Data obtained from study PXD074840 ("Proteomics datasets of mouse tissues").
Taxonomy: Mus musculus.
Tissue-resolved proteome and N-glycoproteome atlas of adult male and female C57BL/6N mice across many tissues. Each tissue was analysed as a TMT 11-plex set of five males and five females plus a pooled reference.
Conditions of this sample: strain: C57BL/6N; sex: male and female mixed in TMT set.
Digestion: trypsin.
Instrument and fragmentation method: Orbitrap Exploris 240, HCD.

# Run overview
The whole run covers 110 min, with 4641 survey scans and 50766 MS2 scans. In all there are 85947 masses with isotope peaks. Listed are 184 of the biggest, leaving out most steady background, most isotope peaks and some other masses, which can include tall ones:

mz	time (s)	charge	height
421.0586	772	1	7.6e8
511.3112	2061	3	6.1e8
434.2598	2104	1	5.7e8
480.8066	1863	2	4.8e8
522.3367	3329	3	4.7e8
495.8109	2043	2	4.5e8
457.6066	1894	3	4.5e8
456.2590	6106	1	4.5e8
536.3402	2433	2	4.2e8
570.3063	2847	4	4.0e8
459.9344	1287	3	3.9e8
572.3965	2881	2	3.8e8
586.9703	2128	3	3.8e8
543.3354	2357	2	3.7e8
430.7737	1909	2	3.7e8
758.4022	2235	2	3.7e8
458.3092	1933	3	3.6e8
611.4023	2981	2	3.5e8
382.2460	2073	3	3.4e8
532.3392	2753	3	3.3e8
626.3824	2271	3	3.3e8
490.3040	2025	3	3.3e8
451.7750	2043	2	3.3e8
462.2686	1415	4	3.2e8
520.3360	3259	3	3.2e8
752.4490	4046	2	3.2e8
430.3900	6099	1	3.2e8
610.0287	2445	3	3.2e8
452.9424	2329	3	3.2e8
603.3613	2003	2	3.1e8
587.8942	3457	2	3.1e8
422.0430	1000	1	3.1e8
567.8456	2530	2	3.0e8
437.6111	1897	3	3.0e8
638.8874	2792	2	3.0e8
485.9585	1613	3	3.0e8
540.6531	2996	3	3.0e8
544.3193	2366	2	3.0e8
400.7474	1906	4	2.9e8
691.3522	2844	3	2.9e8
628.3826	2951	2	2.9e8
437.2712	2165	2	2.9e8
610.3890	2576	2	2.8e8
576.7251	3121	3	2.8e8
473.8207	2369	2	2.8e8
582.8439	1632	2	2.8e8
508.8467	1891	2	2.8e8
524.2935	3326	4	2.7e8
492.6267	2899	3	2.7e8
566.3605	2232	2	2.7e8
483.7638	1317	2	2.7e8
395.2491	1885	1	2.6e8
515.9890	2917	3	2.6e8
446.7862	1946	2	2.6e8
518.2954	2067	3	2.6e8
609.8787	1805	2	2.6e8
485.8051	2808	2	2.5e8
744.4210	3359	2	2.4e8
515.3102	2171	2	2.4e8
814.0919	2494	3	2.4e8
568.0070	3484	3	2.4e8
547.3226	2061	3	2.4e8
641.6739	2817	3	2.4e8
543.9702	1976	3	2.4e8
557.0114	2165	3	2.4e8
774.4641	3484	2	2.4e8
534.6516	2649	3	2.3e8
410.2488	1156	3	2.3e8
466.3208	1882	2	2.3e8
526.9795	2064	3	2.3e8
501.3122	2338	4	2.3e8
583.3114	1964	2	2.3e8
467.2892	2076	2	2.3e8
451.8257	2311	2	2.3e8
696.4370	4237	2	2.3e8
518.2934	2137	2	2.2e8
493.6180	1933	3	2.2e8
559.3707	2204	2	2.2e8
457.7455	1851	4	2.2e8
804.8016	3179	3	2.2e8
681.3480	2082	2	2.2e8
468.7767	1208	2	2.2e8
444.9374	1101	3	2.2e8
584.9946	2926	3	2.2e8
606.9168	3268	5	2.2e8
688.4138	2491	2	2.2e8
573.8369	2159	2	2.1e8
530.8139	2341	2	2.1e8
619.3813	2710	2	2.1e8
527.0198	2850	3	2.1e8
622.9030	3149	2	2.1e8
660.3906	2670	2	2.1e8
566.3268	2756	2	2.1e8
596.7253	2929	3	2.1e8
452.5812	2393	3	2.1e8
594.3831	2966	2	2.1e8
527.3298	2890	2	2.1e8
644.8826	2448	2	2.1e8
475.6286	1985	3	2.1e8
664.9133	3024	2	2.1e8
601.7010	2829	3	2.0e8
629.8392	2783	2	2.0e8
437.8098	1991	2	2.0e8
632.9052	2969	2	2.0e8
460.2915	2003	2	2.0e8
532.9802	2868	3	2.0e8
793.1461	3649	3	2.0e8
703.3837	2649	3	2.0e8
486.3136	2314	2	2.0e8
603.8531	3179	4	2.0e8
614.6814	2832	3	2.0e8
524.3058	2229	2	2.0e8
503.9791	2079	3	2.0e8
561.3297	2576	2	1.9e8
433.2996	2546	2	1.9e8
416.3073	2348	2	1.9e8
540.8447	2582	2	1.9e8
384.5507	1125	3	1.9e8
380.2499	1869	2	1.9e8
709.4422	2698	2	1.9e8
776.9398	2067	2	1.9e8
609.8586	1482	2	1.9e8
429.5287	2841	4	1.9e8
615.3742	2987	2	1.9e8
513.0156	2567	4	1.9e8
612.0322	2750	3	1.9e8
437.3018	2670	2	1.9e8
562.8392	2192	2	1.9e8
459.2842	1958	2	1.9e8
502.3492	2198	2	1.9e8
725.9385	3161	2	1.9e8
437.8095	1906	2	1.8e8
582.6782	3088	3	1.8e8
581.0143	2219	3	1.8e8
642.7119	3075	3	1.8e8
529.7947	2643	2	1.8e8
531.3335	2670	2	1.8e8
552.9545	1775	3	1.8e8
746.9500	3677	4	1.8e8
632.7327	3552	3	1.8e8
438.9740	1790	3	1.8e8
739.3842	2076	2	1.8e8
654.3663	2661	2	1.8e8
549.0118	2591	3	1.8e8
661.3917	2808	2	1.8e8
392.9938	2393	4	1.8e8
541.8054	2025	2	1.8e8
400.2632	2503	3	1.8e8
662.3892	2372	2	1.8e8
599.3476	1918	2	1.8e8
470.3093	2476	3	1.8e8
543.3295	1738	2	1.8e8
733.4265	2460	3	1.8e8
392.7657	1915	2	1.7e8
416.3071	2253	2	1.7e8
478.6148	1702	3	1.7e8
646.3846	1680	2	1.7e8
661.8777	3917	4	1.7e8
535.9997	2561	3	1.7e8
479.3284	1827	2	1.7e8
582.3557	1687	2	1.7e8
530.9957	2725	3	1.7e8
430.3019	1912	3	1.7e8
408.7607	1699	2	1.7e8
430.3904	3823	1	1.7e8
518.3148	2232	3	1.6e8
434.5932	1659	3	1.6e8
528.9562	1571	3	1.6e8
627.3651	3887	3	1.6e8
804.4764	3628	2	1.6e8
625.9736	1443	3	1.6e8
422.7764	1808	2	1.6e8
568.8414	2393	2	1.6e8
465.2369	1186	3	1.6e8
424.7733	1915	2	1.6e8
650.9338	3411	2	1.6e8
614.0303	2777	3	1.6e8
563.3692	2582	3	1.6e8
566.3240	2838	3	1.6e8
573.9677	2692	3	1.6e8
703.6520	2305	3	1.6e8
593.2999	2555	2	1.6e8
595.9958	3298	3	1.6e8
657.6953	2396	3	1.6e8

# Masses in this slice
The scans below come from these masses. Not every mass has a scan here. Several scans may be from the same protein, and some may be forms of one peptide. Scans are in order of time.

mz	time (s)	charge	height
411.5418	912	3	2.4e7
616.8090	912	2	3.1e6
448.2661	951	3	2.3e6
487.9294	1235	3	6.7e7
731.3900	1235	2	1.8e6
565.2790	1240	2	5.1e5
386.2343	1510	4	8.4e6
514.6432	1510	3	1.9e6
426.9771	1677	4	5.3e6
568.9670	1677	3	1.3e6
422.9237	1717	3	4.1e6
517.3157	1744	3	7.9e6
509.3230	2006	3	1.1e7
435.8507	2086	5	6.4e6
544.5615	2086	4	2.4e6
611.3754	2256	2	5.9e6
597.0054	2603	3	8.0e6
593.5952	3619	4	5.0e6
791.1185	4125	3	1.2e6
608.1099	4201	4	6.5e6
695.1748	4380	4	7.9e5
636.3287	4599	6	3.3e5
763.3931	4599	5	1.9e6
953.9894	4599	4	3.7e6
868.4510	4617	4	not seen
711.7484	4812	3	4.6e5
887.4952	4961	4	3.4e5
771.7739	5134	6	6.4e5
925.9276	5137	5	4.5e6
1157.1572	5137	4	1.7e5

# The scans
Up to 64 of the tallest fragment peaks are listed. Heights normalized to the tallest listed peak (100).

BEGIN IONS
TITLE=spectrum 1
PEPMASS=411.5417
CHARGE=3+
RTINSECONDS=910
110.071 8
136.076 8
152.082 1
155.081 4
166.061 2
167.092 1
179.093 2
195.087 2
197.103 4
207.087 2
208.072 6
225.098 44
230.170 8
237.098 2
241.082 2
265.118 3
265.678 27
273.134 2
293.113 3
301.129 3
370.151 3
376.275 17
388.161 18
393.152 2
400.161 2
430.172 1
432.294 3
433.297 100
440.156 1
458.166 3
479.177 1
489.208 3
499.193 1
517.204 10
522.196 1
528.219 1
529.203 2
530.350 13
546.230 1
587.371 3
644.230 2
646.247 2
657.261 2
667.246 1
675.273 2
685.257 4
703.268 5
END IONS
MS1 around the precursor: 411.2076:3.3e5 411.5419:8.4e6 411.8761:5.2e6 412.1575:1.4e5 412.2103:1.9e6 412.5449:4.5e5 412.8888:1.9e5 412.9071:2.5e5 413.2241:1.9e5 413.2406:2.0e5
Fragment annotation:
- 376.275: y1+
- 433.297: y2+
- 530.350: y3+
- 265.678: y3++
- 587.371: y4+
- 225.098: b2+
- 388.161: b3+
- 517.204: b4+
- 646.247: b5+
- 703.268: b6+
- 207.087: b2-H2O+
- 370.151: b3-H2O+
- 499.193: b4-H2O+
- 685.257: b6-H2O+
- 197.103: a2+
- 489.208: a4+
- 675.273: a6+
- 155.081: internal GP
- 265.118: internal YE-CO
- 273.134: internal HY-CO
- 293.113: internal YE
- 301.129: internal HY
- 430.172: internal HYE
- 479.177: internal YEEG
- 110.071: Imm-H
- 136.076: Imm-Y
- 230.170: whole tag
Call: SHYEEGPGK(tmt)
Probability correct: 99%
Not ruled out: none found
Source protein: Cytochrome c oxidase subunit 7C, mitochondrial (Cox7c, P17665)

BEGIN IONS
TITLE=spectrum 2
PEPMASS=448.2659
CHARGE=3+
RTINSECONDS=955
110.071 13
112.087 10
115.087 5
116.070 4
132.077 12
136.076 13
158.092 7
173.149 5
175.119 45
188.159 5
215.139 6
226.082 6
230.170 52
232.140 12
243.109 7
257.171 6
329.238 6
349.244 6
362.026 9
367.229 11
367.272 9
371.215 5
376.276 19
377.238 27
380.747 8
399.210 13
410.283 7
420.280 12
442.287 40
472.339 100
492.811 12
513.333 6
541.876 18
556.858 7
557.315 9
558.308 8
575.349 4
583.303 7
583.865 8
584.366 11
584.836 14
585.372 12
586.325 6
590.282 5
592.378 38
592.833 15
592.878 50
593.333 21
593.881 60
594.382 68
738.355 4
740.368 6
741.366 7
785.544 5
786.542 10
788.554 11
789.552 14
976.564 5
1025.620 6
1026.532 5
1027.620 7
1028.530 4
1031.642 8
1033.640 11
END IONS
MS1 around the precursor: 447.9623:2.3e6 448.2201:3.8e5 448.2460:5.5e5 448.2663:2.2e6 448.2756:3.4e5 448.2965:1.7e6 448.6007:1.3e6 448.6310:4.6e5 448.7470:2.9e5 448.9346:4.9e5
Fragment annotation:
- 175.119: y1+
- 380.747: y4++
- 976.564: y6+
- 367.229: b1+
- 583.303: b3+
- 584.836: b6++
- 158.092: y1-NH3+
- 110.071: Imm-H
- 112.087: Imm-R-NH3
- 230.170: whole tag
Call: (tmt)-HSELK(tmt)DR
Probability correct: 85%
Not ruled out: none found
Source protein: Alpha-2-macroglobulin receptor-associated protein (Lrpap1, P55302)

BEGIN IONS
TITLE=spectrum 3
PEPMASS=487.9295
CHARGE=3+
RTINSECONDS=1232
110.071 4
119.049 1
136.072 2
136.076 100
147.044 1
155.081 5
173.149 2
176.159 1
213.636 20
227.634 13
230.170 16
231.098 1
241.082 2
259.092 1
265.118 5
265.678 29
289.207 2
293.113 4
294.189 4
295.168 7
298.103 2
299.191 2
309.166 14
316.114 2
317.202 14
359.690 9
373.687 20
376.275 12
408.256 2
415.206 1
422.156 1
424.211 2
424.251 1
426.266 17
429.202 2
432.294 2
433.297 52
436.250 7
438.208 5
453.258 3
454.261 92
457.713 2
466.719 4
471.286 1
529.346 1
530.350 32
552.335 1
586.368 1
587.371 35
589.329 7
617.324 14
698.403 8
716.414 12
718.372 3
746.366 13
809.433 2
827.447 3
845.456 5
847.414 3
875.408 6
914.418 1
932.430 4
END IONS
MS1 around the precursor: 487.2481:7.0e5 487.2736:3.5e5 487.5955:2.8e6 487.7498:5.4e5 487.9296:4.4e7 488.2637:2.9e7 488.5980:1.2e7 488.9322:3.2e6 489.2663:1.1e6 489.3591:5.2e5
Relative to scan 1, the neutral mass is about 229.16 Da heavier. Recurring here: scan 1's y1+, y2+, y3+, y3++ and y4+. Shifted by that mass: that scan's b2+ to 454.261, b3+ to 617.324, b4+ to 746.366, b5+ to 875.408, b6+ to 932.430.
Fragment annotation:
- 376.275: y1+
- 433.297: y2+
- 530.350: y3+
- 265.678: y3++
- 587.371: y4+
- 294.189: y4++
- 716.414: y5+
- 845.456: y6+
- 317.202: b1+
- 454.261: b2+
- 227.634: b2++
- 617.324: b3+
- 309.166: b3++
- 746.366: b4+
- 373.687: b4++
- 875.408: b5+
- 438.208: b5++
- 932.430: b6+
- 466.719: b6++
- 698.403: y5-H2O+
- 827.447: y6-H2O+
- 436.250: b2-H2O+
- 429.202: b5-H2O++
- 914.418: b6-H2O+
- 457.713: b6-H2O++
- 289.207: a1+
- 426.266: a2+
- 589.329: a3+
- 718.372: a4+
- 847.414: a5+
- 155.081: internal GP
- 231.098: internal EE-CO
- 241.082: internal EE-H2O
- 259.092: internal EE
- 265.118: internal YE-CO
- 293.113: internal YE
- 298.103: internal EEG-H2O
- 316.114: internal EEG
- 422.156: internal YEE
- 110.071: Imm-H
- 136.076: Imm-Y
- 230.170: whole tag
Call: (tmt)-SHYEEGPGK(tmt)
Probability correct: 99%
Not ruled out: none found
Source protein: Cytochrome c oxidase subunit 7C, mitochondrial (Cox7c, P17665)

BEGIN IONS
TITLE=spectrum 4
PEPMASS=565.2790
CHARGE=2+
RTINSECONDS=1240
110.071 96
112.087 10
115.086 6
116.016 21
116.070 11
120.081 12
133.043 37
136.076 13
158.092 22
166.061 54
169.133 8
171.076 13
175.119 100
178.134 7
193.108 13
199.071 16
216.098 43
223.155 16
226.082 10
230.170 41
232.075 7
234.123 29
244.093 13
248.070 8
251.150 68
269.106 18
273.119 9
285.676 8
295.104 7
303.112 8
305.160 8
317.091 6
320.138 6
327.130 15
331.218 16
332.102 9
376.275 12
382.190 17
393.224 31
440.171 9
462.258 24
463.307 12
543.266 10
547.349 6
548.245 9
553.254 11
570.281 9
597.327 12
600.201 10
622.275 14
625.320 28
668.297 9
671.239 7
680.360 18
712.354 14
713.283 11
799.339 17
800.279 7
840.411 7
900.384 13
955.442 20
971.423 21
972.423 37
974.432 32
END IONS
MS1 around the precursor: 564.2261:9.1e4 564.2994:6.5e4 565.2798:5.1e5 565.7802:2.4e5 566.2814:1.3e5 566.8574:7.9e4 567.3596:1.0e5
Fragment annotation:
- 175.119: y1+
- 668.297: y5+
- 799.339: y6+
- 331.218: b1+
- 462.258: b2+
- 625.320: b3+
- 712.354: b4+
- 840.411: b5+
- 955.442: b6+
- 158.092: y1-NH3+
- 273.119: y2-NH3+
- 597.327: a3+
- 112.087: Imm-R-NH3
- 136.076: Imm-Y
- 230.170: whole tag
Call: (tmt)-TMYSQDR
Probability correct: 99%
Not ruled out: none found
Source protein: Small ribosomal subunit protein mS22 (Mrps22, Q9CXW2)

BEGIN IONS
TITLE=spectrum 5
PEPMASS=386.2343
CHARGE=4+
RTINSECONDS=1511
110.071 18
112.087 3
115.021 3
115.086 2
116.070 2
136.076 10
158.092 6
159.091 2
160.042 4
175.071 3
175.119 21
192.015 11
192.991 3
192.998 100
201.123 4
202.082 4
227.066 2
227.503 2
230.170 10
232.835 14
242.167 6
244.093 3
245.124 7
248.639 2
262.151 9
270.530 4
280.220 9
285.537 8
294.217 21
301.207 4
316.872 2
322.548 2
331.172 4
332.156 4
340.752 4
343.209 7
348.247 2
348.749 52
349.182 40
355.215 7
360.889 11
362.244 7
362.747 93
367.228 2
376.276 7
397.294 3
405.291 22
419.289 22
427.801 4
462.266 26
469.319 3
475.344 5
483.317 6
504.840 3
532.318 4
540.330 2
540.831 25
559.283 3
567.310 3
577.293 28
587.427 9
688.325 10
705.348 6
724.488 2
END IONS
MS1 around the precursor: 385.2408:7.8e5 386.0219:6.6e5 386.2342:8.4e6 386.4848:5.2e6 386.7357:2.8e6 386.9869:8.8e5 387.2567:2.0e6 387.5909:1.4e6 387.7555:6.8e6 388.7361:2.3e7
Fragment annotation:
- 175.119: y1+
- 262.151: y2+
- 349.182: y3+
- 462.266: y4+
- 577.293: y5+
- 705.348: y6+
- 587.427: b1+
- 294.217: b1++
- 724.488: b2+
- 362.747: b2++
- 242.167: b2+++
- 419.289: b3++
- 483.317: b4++
- 322.548: b4+++
- 540.831: b5++
- 360.889: b5+++
- 158.092: y1-NH3+
- 245.124: y2-NH3+
- 331.172: y3-H2O+
- 332.156: y3-NH3+
- 559.283: y5-H2O+
- 688.325: y6-NH3+
- 532.318: b5-NH3++
- 175.071: internal SS
- 201.123: internal LS
- 244.093: internal QD
- 110.071: Imm-H
- 112.087: Imm-R-NH3
- 230.170: whole tag
Call: (tmt)-K(tmt)HLQDLSSR
Probability correct: 99%
Not ruled out: none found
Source protein: Alpha-2-macroglobulin receptor-associated protein (Lrpap1, P55302)

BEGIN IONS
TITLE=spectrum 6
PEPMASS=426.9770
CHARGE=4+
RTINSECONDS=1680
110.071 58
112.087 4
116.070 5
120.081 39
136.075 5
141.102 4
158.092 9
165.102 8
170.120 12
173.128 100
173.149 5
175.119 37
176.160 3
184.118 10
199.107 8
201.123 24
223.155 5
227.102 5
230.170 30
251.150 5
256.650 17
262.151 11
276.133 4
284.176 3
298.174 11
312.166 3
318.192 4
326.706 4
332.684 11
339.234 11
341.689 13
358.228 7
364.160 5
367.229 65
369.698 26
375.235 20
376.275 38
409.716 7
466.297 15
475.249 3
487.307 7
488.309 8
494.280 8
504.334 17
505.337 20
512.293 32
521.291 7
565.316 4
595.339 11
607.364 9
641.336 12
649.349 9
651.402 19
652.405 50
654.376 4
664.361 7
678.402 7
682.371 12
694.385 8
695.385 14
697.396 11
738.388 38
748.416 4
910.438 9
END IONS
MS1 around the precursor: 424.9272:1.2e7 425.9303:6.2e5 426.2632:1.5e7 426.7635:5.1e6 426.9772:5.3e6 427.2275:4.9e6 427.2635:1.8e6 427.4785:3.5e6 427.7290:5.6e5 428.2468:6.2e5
Fragment annotation:
- 175.119: y1+
- 262.151: y2+
- 375.235: y3+
- 512.293: y4+
- 256.650: y4++
- 641.336: y5+
- 738.388: y6+
- 369.698: y6++
- 910.438: y8+
- 367.229: b1+
- 184.118: b1++
- 466.297: b2+
- 595.339: b3+
- 298.174: b3++
- 682.371: b4+
- 341.689: b4++
- 158.092: y1-NH3+
- 494.280: y4-H2O+
- 312.166: y5-H2O++
- 664.361: b4-H2O+
- 332.684: b4-H2O++
- 475.249: b7-H2O++
- 339.234: a1+
- 654.376: a4+
- 173.128: internal SI-CO
- 199.107: internal PE-CO
- 201.123: internal SI
- 223.155: internal HI-CO
- 227.102: internal PE
- 251.150: internal HI
- 364.160: internal PEH
- 110.071: Imm-H
- 112.087: Imm-R-NH3
- 230.170: whole tag
Call: (tmt)-HVESIGDPEHISR
Probability correct: 99%
Not ruled out: none found
Source protein: Alpha-2-macroglobulin receptor-associated protein (Lrpap1, P55302)

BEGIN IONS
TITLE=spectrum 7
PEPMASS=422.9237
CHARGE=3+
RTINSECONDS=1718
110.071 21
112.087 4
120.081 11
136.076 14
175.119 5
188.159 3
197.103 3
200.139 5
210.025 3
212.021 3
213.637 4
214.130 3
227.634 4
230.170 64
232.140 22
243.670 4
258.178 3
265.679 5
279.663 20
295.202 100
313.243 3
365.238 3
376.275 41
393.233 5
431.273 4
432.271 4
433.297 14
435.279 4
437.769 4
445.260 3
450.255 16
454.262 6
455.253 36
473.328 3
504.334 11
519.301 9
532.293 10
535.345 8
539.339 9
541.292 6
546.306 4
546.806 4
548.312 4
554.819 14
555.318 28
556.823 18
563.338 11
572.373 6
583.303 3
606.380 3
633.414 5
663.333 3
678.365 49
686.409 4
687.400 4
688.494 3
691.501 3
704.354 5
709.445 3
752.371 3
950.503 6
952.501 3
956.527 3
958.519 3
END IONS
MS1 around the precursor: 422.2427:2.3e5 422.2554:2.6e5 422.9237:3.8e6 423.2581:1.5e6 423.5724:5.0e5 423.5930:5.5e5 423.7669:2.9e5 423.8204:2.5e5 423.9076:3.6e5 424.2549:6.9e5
Fragment annotation:
- 376.275: y1+
- 295.202: y3++
- 437.769: y6++
- 393.233: b1+
- 450.255: b2+
- 563.338: b3+
- 678.365: b4+
- 258.178: y2-NH3++
- 572.373: y3-NH3+
- 686.409: y4-H2O+
- 687.400: y4-NH3+
- 365.238: a1+
- 535.345: a3+
- 112.087: Imm-R-NH3
- 136.076: Imm-Y
- 230.170: whole tag
Call: (tmt)-YGLDGRK(tmt)
Probability correct: 90%
Not ruled out: none found
Source protein: Alpha-2-macroglobulin receptor-associated protein (Lrpap1, P55302)

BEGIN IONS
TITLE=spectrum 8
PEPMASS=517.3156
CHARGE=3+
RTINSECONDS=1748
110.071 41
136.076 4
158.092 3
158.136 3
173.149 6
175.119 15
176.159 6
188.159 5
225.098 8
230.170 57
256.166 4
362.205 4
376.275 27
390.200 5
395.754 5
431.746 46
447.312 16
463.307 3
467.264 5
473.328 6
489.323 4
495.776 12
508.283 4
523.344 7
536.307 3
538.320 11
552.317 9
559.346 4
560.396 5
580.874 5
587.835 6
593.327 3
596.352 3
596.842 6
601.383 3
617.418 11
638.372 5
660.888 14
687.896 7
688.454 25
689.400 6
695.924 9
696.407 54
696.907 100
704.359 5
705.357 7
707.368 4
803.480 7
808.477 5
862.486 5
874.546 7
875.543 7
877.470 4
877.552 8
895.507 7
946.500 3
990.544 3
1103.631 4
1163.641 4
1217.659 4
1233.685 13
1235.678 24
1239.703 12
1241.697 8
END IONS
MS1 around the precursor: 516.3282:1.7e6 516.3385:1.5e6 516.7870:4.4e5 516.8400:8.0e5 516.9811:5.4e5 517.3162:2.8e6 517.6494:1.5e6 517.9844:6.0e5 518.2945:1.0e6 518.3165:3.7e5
Fragment annotation:
- 376.275: y1+
- 447.312: y2+
- 560.396: y3+
- 617.418: y4+
- 688.454: y5+
- 803.480: y6+
- 580.874: y7++
- 390.200: b1+
- 862.486: b3+
- 431.746: b3++
- 467.264: b4++
- 990.544: b5+
- 495.776: b5++
- 1103.631: b6+
- 552.317: b6++
- 587.835: b7++
- 362.205: a1+
- 230.170: whole tag
Call: (tmt)-C(cam)K(tmt)DAGLAK(tmt)
Probability correct: 99%
Not ruled out: none found
Source protein: Estradiol 17 beta-dehydrogenase 5 (Akr1c6, P70694) (or a close relative)

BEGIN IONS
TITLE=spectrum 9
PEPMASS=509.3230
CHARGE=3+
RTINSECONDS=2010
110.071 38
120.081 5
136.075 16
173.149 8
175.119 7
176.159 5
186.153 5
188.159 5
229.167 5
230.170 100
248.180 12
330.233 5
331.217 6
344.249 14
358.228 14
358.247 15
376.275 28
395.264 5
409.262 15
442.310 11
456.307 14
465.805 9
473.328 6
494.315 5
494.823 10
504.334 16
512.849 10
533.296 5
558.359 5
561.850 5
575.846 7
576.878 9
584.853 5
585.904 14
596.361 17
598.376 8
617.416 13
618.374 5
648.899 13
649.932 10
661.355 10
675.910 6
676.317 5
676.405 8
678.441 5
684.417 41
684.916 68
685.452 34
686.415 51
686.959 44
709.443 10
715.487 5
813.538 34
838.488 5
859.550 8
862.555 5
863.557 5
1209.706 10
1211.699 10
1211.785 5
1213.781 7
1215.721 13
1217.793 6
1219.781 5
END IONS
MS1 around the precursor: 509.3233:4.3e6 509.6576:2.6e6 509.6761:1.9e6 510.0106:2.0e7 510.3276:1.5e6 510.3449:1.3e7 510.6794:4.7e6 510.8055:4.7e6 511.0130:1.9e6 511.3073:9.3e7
Fragment annotation:
- 376.275: y1+
- 596.361: y3+
- 709.443: y4+
- 838.488: y5+
- 598.376: y6++
- 331.217: b1+
- 409.262: b3++
- 465.805: b4++
- 494.315: b5++
- 575.846: b6++
- 136.075: Imm-Y
- 230.170: whole tag
Call: (tmt)-TK(tmt)ELGYK(tmt)
Probability correct: 90%
Not ruled out: none found
Source protein: Alpha-2-macroglobulin receptor-associated protein (Lrpap1, P55302)

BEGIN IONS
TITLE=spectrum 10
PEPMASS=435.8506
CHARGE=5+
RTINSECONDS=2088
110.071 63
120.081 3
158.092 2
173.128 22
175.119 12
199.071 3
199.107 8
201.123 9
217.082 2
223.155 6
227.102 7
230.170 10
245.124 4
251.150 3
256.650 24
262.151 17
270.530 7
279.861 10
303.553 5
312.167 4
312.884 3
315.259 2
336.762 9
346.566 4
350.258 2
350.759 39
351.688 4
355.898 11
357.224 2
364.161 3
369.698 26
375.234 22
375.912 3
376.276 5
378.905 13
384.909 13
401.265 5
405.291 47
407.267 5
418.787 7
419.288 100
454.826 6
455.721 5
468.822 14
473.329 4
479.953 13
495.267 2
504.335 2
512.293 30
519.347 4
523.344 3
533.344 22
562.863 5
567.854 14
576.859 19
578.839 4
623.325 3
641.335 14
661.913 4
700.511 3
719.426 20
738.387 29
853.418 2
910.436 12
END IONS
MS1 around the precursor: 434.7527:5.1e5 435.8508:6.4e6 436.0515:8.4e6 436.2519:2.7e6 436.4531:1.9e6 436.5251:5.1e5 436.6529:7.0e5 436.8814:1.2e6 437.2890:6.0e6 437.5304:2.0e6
Against scan 6, this peptide measures about 470.34 Da heavier. Shared peaks include that scan's y2+, y3+, y4+, y4++, y5+, y6+, y6++ and y8+. Shifted by that mass, divided by the ion's charge: that scan's b1++ to 419.288 (b3++ here), b3++ to 533.344 (b5++ here), b4++ to 576.859 (b6++ here).
Fragment annotation:
- 175.119: y1+
- 262.151: y2+
- 375.234: y3+
- 512.293: y4+
- 256.650: y4++
- 641.335: y5+
- 738.387: y6+
- 369.698: y6++
- 853.418: y7+
- 910.436: y8+
- 455.721: y8++
- 700.511: b2+
- 350.759: b2++
- 419.288: b3++
- 279.861: b3+++
- 468.822: b4++
- 312.884: b4+++
- 533.344: b5++
- 355.898: b5+++
- 576.859: b6++
- 384.909: b6+++
- 661.913: b8++
- 719.426: b9++
- 479.953: b9+++
- 158.092: y1-NH3+
- 245.124: y2-NH3+
- 357.224: y3-H2O+
- 495.267: y4-NH3+
- 623.325: y5-H2O+
- 312.167: y5-H2O++
- 567.854: b6-H2O++
- 315.259: a1+
- 173.128: internal SI-CO
- 199.071: internal ES-H2O
- 199.107: internal PE-CO
- 201.123: internal SI
- 217.082: internal ES
- 223.155: internal HI-CO
- 227.102: internal PE
- 251.150: internal HI
- 364.161: internal PEH
- 110.071: Imm-H
- 230.170: whole tag
Call: (tmt)-LK(tmt)HVESIGDPEHISR
Probability correct: 99%
Not ruled out: none found
Source protein: Alpha-2-macroglobulin receptor-associated protein (Lrpap1, P55302)

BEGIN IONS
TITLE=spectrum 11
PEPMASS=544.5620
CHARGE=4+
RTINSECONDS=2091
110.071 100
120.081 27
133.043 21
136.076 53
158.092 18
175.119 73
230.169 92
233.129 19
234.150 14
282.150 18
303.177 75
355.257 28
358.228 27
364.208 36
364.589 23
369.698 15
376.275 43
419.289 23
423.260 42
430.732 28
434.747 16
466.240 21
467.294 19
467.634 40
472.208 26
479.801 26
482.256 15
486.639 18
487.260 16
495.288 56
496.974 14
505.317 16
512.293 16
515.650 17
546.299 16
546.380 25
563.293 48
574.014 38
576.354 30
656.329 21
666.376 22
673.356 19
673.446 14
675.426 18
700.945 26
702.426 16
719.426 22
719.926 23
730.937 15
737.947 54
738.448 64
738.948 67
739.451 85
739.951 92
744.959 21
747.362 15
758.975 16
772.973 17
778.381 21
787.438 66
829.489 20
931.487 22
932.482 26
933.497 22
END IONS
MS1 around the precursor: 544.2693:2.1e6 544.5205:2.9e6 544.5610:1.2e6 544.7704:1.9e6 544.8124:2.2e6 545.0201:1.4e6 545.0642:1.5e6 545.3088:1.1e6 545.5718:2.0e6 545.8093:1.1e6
The same neutral mass as scan 10, at another charge and at about the same time. Recurring here: that scan's b3++, b9++, y1+, y4+ and y6++.
Fragment annotation:
- 175.119: y1+
- 512.293: y4+
- 369.698: y6++
- 419.289: b3++
- 719.426: b9++
- 158.092: y1-NH3+
- 110.071: Imm-H
- 230.169: whole tag
- 719.926: b9++ isotope
Call: (tmt)-LK(tmt)HVESIGDPEHISR
Probability correct: 90%
Not ruled out: none found
Source protein: Alpha-2-macroglobulin receptor-associated protein (Lrpap1, P55302)

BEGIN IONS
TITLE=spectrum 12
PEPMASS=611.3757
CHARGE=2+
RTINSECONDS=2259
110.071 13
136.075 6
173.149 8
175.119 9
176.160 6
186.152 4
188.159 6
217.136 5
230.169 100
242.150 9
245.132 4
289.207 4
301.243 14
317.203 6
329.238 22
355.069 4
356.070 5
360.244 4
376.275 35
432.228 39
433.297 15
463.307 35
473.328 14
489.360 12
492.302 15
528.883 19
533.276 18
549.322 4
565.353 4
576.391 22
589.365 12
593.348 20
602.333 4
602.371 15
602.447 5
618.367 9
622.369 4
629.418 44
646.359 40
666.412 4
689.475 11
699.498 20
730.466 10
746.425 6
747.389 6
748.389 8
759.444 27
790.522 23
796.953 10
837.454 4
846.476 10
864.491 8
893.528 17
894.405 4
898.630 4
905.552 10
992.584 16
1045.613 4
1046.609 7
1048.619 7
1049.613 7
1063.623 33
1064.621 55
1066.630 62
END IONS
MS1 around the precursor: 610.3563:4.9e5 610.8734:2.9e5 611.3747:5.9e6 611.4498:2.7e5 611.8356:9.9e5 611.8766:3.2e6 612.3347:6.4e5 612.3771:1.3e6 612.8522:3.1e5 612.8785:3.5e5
Fragment annotation:
- 376.275: y1+
- 463.307: y2+
- 576.391: y3+
- 689.475: y4+
- 790.522: y5+
- 905.552: y6+
- 317.203: b1+
- 432.228: b2+
- 533.276: b3+
- 646.359: b4+
- 759.444: b5+
- 846.476: b6+
- 289.207: a1+
- 618.367: a4+
- 602.371: precursor-H2O++
- 230.169: whole tag
Call: (tmt)-SDTLISK(tmt)
Probability correct: 99%
Not ruled out: none found
Source protein: Alpha-2-macroglobulin receptor-associated protein (Lrpap1, P55302)

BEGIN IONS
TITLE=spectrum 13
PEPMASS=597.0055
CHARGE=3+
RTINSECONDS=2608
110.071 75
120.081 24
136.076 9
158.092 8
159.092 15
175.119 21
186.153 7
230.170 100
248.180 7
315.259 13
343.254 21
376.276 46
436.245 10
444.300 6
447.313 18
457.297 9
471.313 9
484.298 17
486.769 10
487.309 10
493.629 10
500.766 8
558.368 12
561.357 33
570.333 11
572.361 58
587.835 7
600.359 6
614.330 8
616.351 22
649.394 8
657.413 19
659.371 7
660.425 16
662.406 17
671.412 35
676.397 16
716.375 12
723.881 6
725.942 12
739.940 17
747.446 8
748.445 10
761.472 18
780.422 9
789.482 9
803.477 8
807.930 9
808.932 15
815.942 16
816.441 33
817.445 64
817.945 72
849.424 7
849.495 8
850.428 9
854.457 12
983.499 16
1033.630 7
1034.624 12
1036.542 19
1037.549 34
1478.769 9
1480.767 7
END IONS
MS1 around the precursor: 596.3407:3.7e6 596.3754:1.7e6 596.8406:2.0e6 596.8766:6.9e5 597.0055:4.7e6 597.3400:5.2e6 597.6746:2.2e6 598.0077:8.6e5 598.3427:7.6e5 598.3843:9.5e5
Fragment annotation:
- 376.276: y1+
- 676.397: y3+
- 789.482: y4+
- 723.881: y9++
- 343.254: b1+
- 471.313: b2+
- 600.359: b3+
- 436.245: b5++
- 500.766: b6++
- 614.330: b8++
- 659.371: y3-NH3+
- 854.457: b5-NH3+
- 983.499: b6-NH3+
- 315.259: a1+
- 572.361: a3+
- 159.092: Imm-W
- 230.170: whole tag
Call: (tmt)-IQERDELNWK(tmt)
Probability correct: 99%
Not ruled out: none found
Source protein: Alpha-2-macroglobulin receptor-associated protein (Lrpap1, P55302)

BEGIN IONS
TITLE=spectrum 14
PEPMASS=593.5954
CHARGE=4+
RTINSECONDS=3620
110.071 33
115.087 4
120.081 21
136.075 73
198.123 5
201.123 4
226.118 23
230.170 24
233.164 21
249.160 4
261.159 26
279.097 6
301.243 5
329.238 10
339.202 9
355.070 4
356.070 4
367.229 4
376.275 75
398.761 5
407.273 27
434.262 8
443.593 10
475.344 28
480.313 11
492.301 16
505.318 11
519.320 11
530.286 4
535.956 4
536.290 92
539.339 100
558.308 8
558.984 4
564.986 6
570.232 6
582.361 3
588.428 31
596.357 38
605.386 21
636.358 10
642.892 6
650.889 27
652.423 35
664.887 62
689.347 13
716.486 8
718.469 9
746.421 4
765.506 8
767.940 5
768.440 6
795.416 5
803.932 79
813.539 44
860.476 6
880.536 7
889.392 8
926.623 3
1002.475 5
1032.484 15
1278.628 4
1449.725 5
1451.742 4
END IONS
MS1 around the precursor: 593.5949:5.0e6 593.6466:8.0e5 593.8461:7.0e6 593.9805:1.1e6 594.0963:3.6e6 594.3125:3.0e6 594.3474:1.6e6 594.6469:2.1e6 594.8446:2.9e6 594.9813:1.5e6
Fragment annotation:
- 376.275: y1+
- 539.339: y2+
- 652.423: y3+
- 765.506: y4+
- 880.536: y5+
- 329.238: b1+
- 492.301: b2+
- 605.386: b3+
- 718.469: b4+
- 519.320: b6++
- 596.357: b8++
- 664.887: b9++
- 443.593: b9+++
- 746.421: b10++
- 803.932: b11++
- 536.290: b11+++
- 860.476: b12++
- 795.416: b11-NH3++
- 301.243: a1+
- 279.097: internal YD
- 570.232: internal PGHYD
- 110.071: Imm-H
- 136.075: Imm-Y
- 230.170: whole tag
Call: (tmt)-VYLLYRPGHYDILYK(tmt)
Probability correct: 99%
Not ruled out: none found
Source protein: Ubiquitin thioesterase OTUB1 (Otub1, Q7TQI3)
Further peaks fit a co-eluting peptide: (tmt)-QAEMLDDLMEK(tmt) [z=3] - y2+ 505.318, b3+ 558.308, y3+ 636.358, b4+ 689.347, b7+ 1032.484

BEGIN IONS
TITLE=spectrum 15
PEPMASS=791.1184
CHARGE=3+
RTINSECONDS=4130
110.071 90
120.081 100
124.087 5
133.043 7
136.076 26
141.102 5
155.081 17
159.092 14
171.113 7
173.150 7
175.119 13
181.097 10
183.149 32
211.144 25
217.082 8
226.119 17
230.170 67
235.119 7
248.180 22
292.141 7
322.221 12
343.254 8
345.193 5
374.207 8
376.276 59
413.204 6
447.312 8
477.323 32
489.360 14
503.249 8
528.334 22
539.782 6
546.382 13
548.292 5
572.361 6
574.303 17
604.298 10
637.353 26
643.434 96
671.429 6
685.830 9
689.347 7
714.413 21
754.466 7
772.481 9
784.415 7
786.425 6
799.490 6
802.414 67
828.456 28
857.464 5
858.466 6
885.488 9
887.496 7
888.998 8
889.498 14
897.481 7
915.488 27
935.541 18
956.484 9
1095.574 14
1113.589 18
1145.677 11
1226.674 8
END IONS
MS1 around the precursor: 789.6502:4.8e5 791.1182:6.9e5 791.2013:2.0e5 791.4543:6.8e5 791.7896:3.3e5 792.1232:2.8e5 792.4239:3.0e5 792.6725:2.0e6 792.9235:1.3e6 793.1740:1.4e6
Fragment annotation:
- 376.276: y1+
- 489.360: y2+
- 546.382: y3+
- 643.434: y4+
- 322.221: y4++
- 772.481: y5+
- 935.541: y6+
- 1145.677: y8+
- 343.254: b1+
- 528.334: b3+
- 714.413: b4+
- 828.456: b5+
- 915.488: b6+
- 1113.589: b8+
- 1226.674: b9+
- 754.466: y5-H2O+
- 897.481: b6-H2O+
- 1095.574: b8-H2O+
- 887.496: a6+
- 374.207: internal PIY
- 503.249: internal PIYE
- 136.076: Imm-Y
- 159.092: Imm-W
- 230.170: whole tag
Call: (tmt)-INAWNSPTLPIYEPGLK(tmt)
Probability correct: 99%
Not ruled out: none found
Source protein: UDP-glucose 6-dehydrogenase (Ugdh, O70475)

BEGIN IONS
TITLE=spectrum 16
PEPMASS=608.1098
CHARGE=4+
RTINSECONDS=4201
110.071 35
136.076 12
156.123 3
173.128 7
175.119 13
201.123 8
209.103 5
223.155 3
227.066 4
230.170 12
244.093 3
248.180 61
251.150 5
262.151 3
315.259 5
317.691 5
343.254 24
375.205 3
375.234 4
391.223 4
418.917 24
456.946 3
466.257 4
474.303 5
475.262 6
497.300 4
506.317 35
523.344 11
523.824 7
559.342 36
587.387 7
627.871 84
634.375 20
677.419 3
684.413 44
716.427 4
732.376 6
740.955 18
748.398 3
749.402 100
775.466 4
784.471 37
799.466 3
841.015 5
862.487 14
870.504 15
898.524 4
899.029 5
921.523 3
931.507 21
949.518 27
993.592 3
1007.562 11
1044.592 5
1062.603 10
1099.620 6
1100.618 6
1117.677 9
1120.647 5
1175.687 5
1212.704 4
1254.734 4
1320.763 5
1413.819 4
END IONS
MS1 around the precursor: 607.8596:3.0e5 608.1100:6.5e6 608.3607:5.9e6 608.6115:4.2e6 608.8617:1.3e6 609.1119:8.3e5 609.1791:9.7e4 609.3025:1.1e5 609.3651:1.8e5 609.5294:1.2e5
Fragment annotation:
- 523.344: y2+
- 841.015: y10++
- 898.524: y11++
- 634.375: b3+
- 749.402: b4+
- 506.317: y2-NH3+
- 317.691: y3-H2O++
- 732.376: b4-NH3+
- 136.076: Imm-Y
- 230.170: whole tag
- 899.029: y11++ isotope
Call: (tmt)-QLYDTIGK(tmt)FRPEFK(tmt)
Probability correct: 25%
Not ruled out: (tmt)-QLYDITGK(tmt)FRPEFK(tmt) (confidence 15%)
Source protein: Large T antigen (L factor type I (LF1), Q04187), if the peptide is right

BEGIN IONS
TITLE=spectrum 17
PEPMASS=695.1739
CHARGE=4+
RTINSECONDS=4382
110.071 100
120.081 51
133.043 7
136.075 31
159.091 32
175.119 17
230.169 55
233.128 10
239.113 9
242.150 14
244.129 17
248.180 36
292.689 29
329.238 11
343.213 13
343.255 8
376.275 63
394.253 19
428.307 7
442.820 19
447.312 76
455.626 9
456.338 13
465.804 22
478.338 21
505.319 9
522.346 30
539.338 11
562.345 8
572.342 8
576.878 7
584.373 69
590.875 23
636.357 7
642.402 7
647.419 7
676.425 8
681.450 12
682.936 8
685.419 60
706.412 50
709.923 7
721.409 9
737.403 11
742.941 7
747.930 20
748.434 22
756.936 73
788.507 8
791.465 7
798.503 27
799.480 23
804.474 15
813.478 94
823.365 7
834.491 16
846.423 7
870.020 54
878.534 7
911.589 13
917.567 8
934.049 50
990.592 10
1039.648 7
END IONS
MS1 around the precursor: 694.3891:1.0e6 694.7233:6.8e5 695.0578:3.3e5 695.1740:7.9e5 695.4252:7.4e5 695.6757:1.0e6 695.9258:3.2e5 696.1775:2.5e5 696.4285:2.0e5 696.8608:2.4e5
Fragment annotation:
- 376.275: y1+
- 447.312: y2+
- 584.373: y3+
- 292.689: y3++
- 685.419: y4+
- 343.213: y4++
- 798.503: y5+
- 911.589: y6+
- 1039.648: y7+
- 329.238: b1+
- 428.307: b2+
- 442.820: b4++
- 478.338: b5++
- 706.412: b9++
- 756.936: b10++
- 813.478: b11++
- 870.020: b12++
- 934.049: b13++
- 990.592: b14++
- 747.930: b10-H2O++
- 804.474: b11-H2O++
- 239.113: internal TH
- 242.150: internal IQ
- 110.071: Imm-H
- 230.169: whole tag
- 748.434: b10-H2O++ isotope
Call: (tmt)-VVVK(tmt)APDEDTLIQLLTHAK(tmt)
Probability correct: 99%
Not ruled out: none found
Source protein: Peptidyl-tRNA hydrolase 2, mitochondrial (Ptrh2, Q8R2Y8)

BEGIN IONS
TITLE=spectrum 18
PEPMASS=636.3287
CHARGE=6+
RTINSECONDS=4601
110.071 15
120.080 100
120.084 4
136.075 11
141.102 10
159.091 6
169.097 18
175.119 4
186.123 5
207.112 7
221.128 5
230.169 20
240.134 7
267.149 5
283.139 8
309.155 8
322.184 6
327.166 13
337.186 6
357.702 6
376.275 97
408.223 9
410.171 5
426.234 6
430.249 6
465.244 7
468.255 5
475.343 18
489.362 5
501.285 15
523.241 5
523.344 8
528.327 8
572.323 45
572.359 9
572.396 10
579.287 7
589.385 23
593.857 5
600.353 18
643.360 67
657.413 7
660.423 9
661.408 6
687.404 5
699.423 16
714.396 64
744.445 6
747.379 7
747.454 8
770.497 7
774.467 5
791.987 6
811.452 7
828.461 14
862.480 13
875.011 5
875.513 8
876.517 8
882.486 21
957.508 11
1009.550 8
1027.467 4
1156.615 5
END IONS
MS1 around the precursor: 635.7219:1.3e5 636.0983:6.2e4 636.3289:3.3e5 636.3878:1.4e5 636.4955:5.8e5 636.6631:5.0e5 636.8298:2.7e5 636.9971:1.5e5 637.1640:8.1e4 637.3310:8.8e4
Fragment annotation:
- 376.275: y1+
- 475.343: y2+
- 589.385: y3+
- 660.423: y4+
- 747.454: y5+
- 862.480: y6+
- 1009.550: y7+
- 1156.615: y8+
- 430.249: b2+
- 501.285: b3+
- 572.323: b4+
- 643.360: b5+
- 714.396: b6+
- 811.452: b7+
- 882.486: b8+
- 572.359: y3-NH3+
- 141.102: internal AP-CO
- 169.097: internal AP
- 240.134: internal AAP
- 283.139: internal PGQ
- 309.155: internal PTQ-H2O
- 327.166: internal PTQ
- 337.186: internal APAP
- 408.223: internal PAPAA
- 410.171: internal FFD
- 426.234: internal PTQV
- 465.244: internal PAPAAG
- 120.080: Imm-F
- 230.169: whole tag
Call: (tmt)-AEAAAAPAPAAGPGQMSFTFASPTQVFFDSANVK(tmt)
Probability correct: 90%
Not ruled out: none found
Source protein: ATP synthase F(1) complex subunit delta, mitochondrial (Atp5f1d, Q9D3D9)

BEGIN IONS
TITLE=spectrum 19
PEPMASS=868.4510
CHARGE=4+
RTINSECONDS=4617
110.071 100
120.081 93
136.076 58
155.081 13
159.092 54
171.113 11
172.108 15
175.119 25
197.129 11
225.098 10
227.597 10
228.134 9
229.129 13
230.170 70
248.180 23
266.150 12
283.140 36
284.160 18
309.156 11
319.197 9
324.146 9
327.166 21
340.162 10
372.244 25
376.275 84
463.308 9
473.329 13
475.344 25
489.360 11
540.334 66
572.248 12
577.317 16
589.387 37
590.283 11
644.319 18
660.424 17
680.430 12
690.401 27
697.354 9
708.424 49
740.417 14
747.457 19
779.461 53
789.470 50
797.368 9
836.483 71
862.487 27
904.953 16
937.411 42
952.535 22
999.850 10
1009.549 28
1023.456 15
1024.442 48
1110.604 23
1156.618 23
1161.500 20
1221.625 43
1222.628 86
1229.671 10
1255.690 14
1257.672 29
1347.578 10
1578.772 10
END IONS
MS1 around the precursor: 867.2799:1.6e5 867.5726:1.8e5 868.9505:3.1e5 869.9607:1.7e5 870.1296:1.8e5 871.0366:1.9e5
Relative to scan 18, the neutral mass is about 342.15 Da lighter. The peaks in common include that scan's y1+, y2+, y3+, y4+, y5+, y6+, y7+ and y8+. Shifted by that mass: that scan's b6+ to 372.244 (b2+ here), b8+ to 540.334 (b4+ here).
Fragment annotation:
- 376.275: y1+
- 475.344: y2+
- 589.387: y3+
- 660.424: y4+
- 747.457: y5+
- 862.487: y6+
- 1009.549: y7+
- 1156.618: y8+
- 1255.690: y9+
- 372.244: b2+
- 540.334: b4+
- 708.424: b6+
- 779.461: b7+
- 836.483: b8+
- 680.430: a6+
- 266.150: internal PAP
- 283.140: internal PGQ
- 309.156: internal PTQ-H2O
- 327.166: internal PTQ
- 340.162: internal GPGQ
- 120.081: Imm-F
- 230.170: whole tag
Call: (tmt)-AAPAPAAGPGQMSFTFASPTQVFFDSANVK(tmt)
Probability correct: 90%
Not ruled out: none found
Source protein: ATP synthase F(1) complex subunit delta, mitochondrial (Atp5f1d, Q9D3D9)

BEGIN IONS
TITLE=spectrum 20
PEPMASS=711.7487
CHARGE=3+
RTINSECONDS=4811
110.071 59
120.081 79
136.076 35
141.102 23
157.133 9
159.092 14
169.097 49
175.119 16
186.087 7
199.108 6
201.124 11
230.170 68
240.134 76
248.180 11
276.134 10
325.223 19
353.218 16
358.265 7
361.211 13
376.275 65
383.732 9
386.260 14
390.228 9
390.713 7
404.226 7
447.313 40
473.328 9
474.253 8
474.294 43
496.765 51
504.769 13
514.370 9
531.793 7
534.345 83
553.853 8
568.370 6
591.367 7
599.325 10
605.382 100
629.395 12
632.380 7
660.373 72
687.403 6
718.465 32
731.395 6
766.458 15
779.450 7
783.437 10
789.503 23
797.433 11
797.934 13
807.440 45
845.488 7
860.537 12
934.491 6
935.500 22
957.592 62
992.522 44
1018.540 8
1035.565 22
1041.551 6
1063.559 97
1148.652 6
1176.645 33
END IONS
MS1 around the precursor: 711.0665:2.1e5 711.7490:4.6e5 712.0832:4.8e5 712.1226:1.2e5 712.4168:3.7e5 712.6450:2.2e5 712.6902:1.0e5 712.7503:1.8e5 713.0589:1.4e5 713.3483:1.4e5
Fragment annotation:
- 376.275: y1+
- 447.313: y2+
- 534.345: y3+
- 605.382: y4+
- 718.465: y5+
- 789.503: y6+
- 860.537: y7+
- 957.592: y8+
- 361.211: b1+
- 474.294: b2+
- 660.373: b3+
- 807.440: b4+
- 935.500: b5+
- 992.522: b6+
- 1063.559: b7+
- 1176.645: b8+
- 358.265: y1-H2O+
- 632.380: a3+
- 779.450: a4+
- 1035.565: a7+
- 1148.652: a8+
- 141.102: internal PA-CO
- 169.097: internal PA
- 186.087: internal QG
- 240.134: internal PAA
- 276.134: internal FQ
- 353.218: internal AIPA
- 120.081: Imm-F
- 159.092: Imm-W
- 230.170: whole tag
Call: (tmt)-MLWFQGAIPAAIASAK(tmt)
Probability correct: 99%
Not ruled out: none found
Source protein: UBX domain-containing protein 4 (Ubxn4, Q8VCH8)

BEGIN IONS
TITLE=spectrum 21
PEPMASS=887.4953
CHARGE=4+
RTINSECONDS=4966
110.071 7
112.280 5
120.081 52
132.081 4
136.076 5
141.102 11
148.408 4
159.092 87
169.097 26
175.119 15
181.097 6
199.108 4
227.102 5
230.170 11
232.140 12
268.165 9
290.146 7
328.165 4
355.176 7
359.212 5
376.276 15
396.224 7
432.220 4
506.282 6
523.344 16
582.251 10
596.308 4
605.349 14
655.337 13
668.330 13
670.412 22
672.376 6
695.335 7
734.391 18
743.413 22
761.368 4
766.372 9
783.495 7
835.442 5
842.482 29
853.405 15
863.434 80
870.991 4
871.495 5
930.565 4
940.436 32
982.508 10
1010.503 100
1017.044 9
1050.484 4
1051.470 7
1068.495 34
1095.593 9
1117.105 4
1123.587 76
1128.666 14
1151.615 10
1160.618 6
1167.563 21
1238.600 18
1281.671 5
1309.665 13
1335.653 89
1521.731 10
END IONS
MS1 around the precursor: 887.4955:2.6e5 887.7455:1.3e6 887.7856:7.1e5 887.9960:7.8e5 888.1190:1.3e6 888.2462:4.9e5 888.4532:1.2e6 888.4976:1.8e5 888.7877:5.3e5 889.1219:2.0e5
Fragment annotation:
- 376.276: y1+
- 523.344: y2+
- 670.412: y3+
- 783.495: y4+
- 930.565: y5+
- 1128.666: y7+
- 672.376: b4+
- 743.413: b5+
- 842.482: b6+
- 870.991: b12++
- 1017.044: b14++
- 1117.105: b16++
- 1160.618: b17++
- 1151.615: b17-H2O++
- 268.165: internal AVP
- 120.081: Imm-F
- 136.076: Imm-Y
- 230.170: whole tag
- 871.495: b12++ isotope
Call: (tmt)-LEAEAVPEVSEK(tmt)YEISSVPTFLFFK(tmt)
Probability correct: 98%
Not ruled out: none found
Source protein: Glutaredoxin-3 (Glrx3, Q9CQM9)

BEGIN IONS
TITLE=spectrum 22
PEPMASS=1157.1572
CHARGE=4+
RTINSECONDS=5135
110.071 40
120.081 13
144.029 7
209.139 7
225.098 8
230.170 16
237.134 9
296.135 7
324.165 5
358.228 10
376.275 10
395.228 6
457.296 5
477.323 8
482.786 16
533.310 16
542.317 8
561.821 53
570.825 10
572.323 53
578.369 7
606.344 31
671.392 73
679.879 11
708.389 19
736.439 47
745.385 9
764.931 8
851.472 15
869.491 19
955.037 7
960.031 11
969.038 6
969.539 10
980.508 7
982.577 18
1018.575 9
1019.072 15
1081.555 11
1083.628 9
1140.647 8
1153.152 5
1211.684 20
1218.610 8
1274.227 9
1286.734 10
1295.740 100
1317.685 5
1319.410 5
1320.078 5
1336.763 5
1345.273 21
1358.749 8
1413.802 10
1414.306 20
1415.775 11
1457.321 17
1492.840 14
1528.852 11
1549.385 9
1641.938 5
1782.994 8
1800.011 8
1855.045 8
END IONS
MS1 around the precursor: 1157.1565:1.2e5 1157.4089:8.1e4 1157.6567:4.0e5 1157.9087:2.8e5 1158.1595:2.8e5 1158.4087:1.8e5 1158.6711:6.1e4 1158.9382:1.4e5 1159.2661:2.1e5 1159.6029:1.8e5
Fragment annotation:
- 376.275: y1+
- 477.323: y2+
- 578.369: y3+
- 736.439: y5+
- 851.472: y6+
- 980.508: y7+
- 1081.555: y8+
- 1218.610: y9+
- 1317.685: y10+
- 1295.740: y22++
- 1345.273: y23++
- 1413.802: y24++
- 1457.321: y25++
- 1492.840: y26++
- 1549.385: y27++
- 1286.734: y35+++
- 358.228: b1+
- 457.296: b2+
- 572.323: b3+
- 671.392: b4+
- 869.491: b6+
- 982.577: b7+
- 1083.628: b8+
- 1140.647: b9+
- 1211.684: b10+
- 1358.749: b11+
- 1415.775: b12+
- 1528.852: b13+
- 1641.938: b14+
- 1800.011: b16+
- 969.038: b17++
- 1018.575: b18++
- 1336.763: y23-NH3++
- 960.031: b17-H2O++
- 209.139: internal HV-CO
- 225.098: internal SH
- 237.134: internal HV
- 296.135: internal ASH
- 324.165: internal SHV
- 110.071: Imm-H
- 120.081: Imm-F
- 230.170: whole tag
- 969.539: b17++ isotope
- 1019.072: b18++ isotope
- 1414.306: y24++ isotope
Call: (tmt)-QVDVPTLTGAFGILASHVPTLQVLRPGLVVVHTEDGTTTK(tmt)
Probability correct: 99%
Not ruled out: none found
Source protein: ATP synthase F(1) complex subunit delta, mitochondrial (Atp5f1d, Q9D3D9)

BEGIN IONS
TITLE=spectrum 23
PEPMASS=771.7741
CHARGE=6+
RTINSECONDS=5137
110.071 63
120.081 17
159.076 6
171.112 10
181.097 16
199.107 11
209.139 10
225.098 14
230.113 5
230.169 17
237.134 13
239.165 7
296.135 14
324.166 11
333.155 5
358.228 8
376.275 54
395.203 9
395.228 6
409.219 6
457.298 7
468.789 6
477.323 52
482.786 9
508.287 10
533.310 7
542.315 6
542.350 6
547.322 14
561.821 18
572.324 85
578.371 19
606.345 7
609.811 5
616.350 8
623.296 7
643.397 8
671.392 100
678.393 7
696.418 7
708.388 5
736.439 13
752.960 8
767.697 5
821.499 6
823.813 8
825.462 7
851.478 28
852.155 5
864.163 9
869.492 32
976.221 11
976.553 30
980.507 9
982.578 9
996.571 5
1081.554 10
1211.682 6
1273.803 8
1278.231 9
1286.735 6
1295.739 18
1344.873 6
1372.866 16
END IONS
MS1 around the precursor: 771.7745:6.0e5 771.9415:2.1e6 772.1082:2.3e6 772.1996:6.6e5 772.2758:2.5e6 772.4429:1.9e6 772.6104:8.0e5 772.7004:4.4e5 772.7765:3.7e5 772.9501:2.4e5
Same neutral mass as scan 22, at another charge and at about the same time. Recurring here: scan 22's y1+, y2+, y3+, y5+, y7+, y8+, y22++ and y35+++.
Fragment annotation:
- 376.275: y1+
- 477.323: y2+
- 239.165: y2++
- 578.371: y3+
- 736.439: y5+
- 980.507: y7+
- 1081.554: y8+
- 609.811: y9++
- 1295.739: y22++
- 864.163: y22+++
- 1286.735: y35+++
- 358.228: b1+
- 457.298: b2+
- 572.324: b3+
- 671.392: b4+
- 869.492: b6+
- 982.578: b7+
- 1211.682: b10+
- 643.397: a4+
- 159.076: internal TG
- 171.112: internal GI
- 181.097: internal PT-H2O
- 199.107: internal PT
- 209.139: internal HV-CO
- 225.098: internal SH
- 230.113: internal TGA
- 237.134: internal HV
- 296.135: internal ASH
- 324.166: internal SHV
- 333.155: internal GAFG
- 395.203: internal ASHV
- 409.219: internal LASH
- 110.071: Imm-H
- 120.081: Imm-F
- 230.169: whole tag
Call: (tmt)-QVDVPTLTGAFGILASHVPTLQVLRPGLVVVHTEDGTTTK(tmt)
Probability correct: 90%
Not ruled out: none found
Source protein: ATP synthase F(1) complex subunit delta, mitochondrial (Atp5f1d, Q9D3D9)

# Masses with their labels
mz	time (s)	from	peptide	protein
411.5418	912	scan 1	SHYEEGPGK(tmt)	Cox7c
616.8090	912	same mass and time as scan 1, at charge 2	SHYEEGPGK(tmt)	Cox7c
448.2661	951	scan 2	(tmt)-HSELK(tmt)DR	Lrpap1
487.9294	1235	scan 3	(tmt)-SHYEEGPGK(tmt)	Cox7c
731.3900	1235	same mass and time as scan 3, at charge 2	(tmt)-SHYEEGPGK(tmt)	Cox7c
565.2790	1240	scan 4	(tmt)-TMYSQDR	Mrps22
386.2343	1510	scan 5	(tmt)-K(tmt)HLQDLSSR	Lrpap1
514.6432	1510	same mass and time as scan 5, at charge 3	(tmt)-K(tmt)HLQDLSSR	Lrpap1
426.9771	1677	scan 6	(tmt)-HVESIGDPEHISR	Lrpap1
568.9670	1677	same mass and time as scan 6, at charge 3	(tmt)-HVESIGDPEHISR	Lrpap1
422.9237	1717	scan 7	(tmt)-YGLDGRK(tmt)	Lrpap1
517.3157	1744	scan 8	(tmt)-C(cam)K(tmt)DAGLAK(tmt)	Akr1c6 (or a close relative)
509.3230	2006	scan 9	(tmt)-TK(tmt)ELGYK(tmt)	Lrpap1
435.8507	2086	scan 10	(tmt)-LK(tmt)HVESIGDPEHISR	Lrpap1
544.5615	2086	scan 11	(tmt)-LK(tmt)HVESIGDPEHISR	Lrpap1
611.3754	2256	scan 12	(tmt)-SDTLISK(tmt)	Lrpap1
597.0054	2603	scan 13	(tmt)-IQERDELNWK(tmt)	Lrpap1
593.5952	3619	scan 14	(tmt)-VYLLYRPGHYDILYK(tmt)	Otub1
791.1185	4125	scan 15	(tmt)-INAWNSPTLPIYEPGLK(tmt)	Ugdh
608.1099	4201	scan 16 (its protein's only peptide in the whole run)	(tmt)-QLYDTIGK(tmt)FRPEFK(tmt) (only a guess)	L factor type I (LF1), if the peptide is right (rests on one peptide)
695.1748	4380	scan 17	(tmt)-VVVK(tmt)APDEDTLIQLLTHAK(tmt)	Ptrh2
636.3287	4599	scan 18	(tmt)-AEAAAAPAPAAGPGQMSFTFASPTQVFFDSANVK(tmt)	Atp5f1d
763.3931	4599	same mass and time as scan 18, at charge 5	(tmt)-AEAAAAPAPAAGPGQMSFTFASPTQVFFDSANVK(tmt)	Atp5f1d
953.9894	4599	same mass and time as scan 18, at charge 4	(tmt)-AEAAAAPAPAAGPGQMSFTFASPTQVFFDSANVK(tmt)	Atp5f1d
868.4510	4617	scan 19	(tmt)-AAPAPAAGPGQMSFTFASPTQVFFDSANVK(tmt)	Atp5f1d
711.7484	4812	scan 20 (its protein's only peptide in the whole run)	(tmt)-MLWFQGAIPAAIASAK(tmt)	Ubxn4 (rests on one peptide)
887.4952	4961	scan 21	(tmt)-LEAEAVPEVSEK(tmt)YEISSVPTFLFFK(tmt)	Glrx3
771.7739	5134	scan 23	(tmt)-QVDVPTLTGAFGILASHVPTLQVLRPGLVVVHTEDGTTTK(tmt)	Atp5f1d
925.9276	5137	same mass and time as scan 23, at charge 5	(tmt)-QVDVPTLTGAFGILASHVPTLQVLRPGLVVVHTEDGTTTK(tmt)	Atp5f1d
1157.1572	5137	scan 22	(tmt)-QVDVPTLTGAFGILASHVPTLQVLRPGLVVVHTEDGTTTK(tmt)	Atp5f1d

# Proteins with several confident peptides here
- Scans 2, 5, 6, 7, 9, 10, 11, 12 and 13: 8 peptides of Alpha-2-macroglobulin receptor-associated protein (Lrpap1, P55302). These scans cover residues 88-97, 125-131, 217-230, 308-322, 334-340 and 343-351 of its 360 residues.
- Scans 18, 19, 22 and 23: 3 peptides of ATP synthase F(1) complex subunit delta, mitochondrial (Atp5f1d, Q9D3D9). These scans cover residues 23-96 of its 168 residues.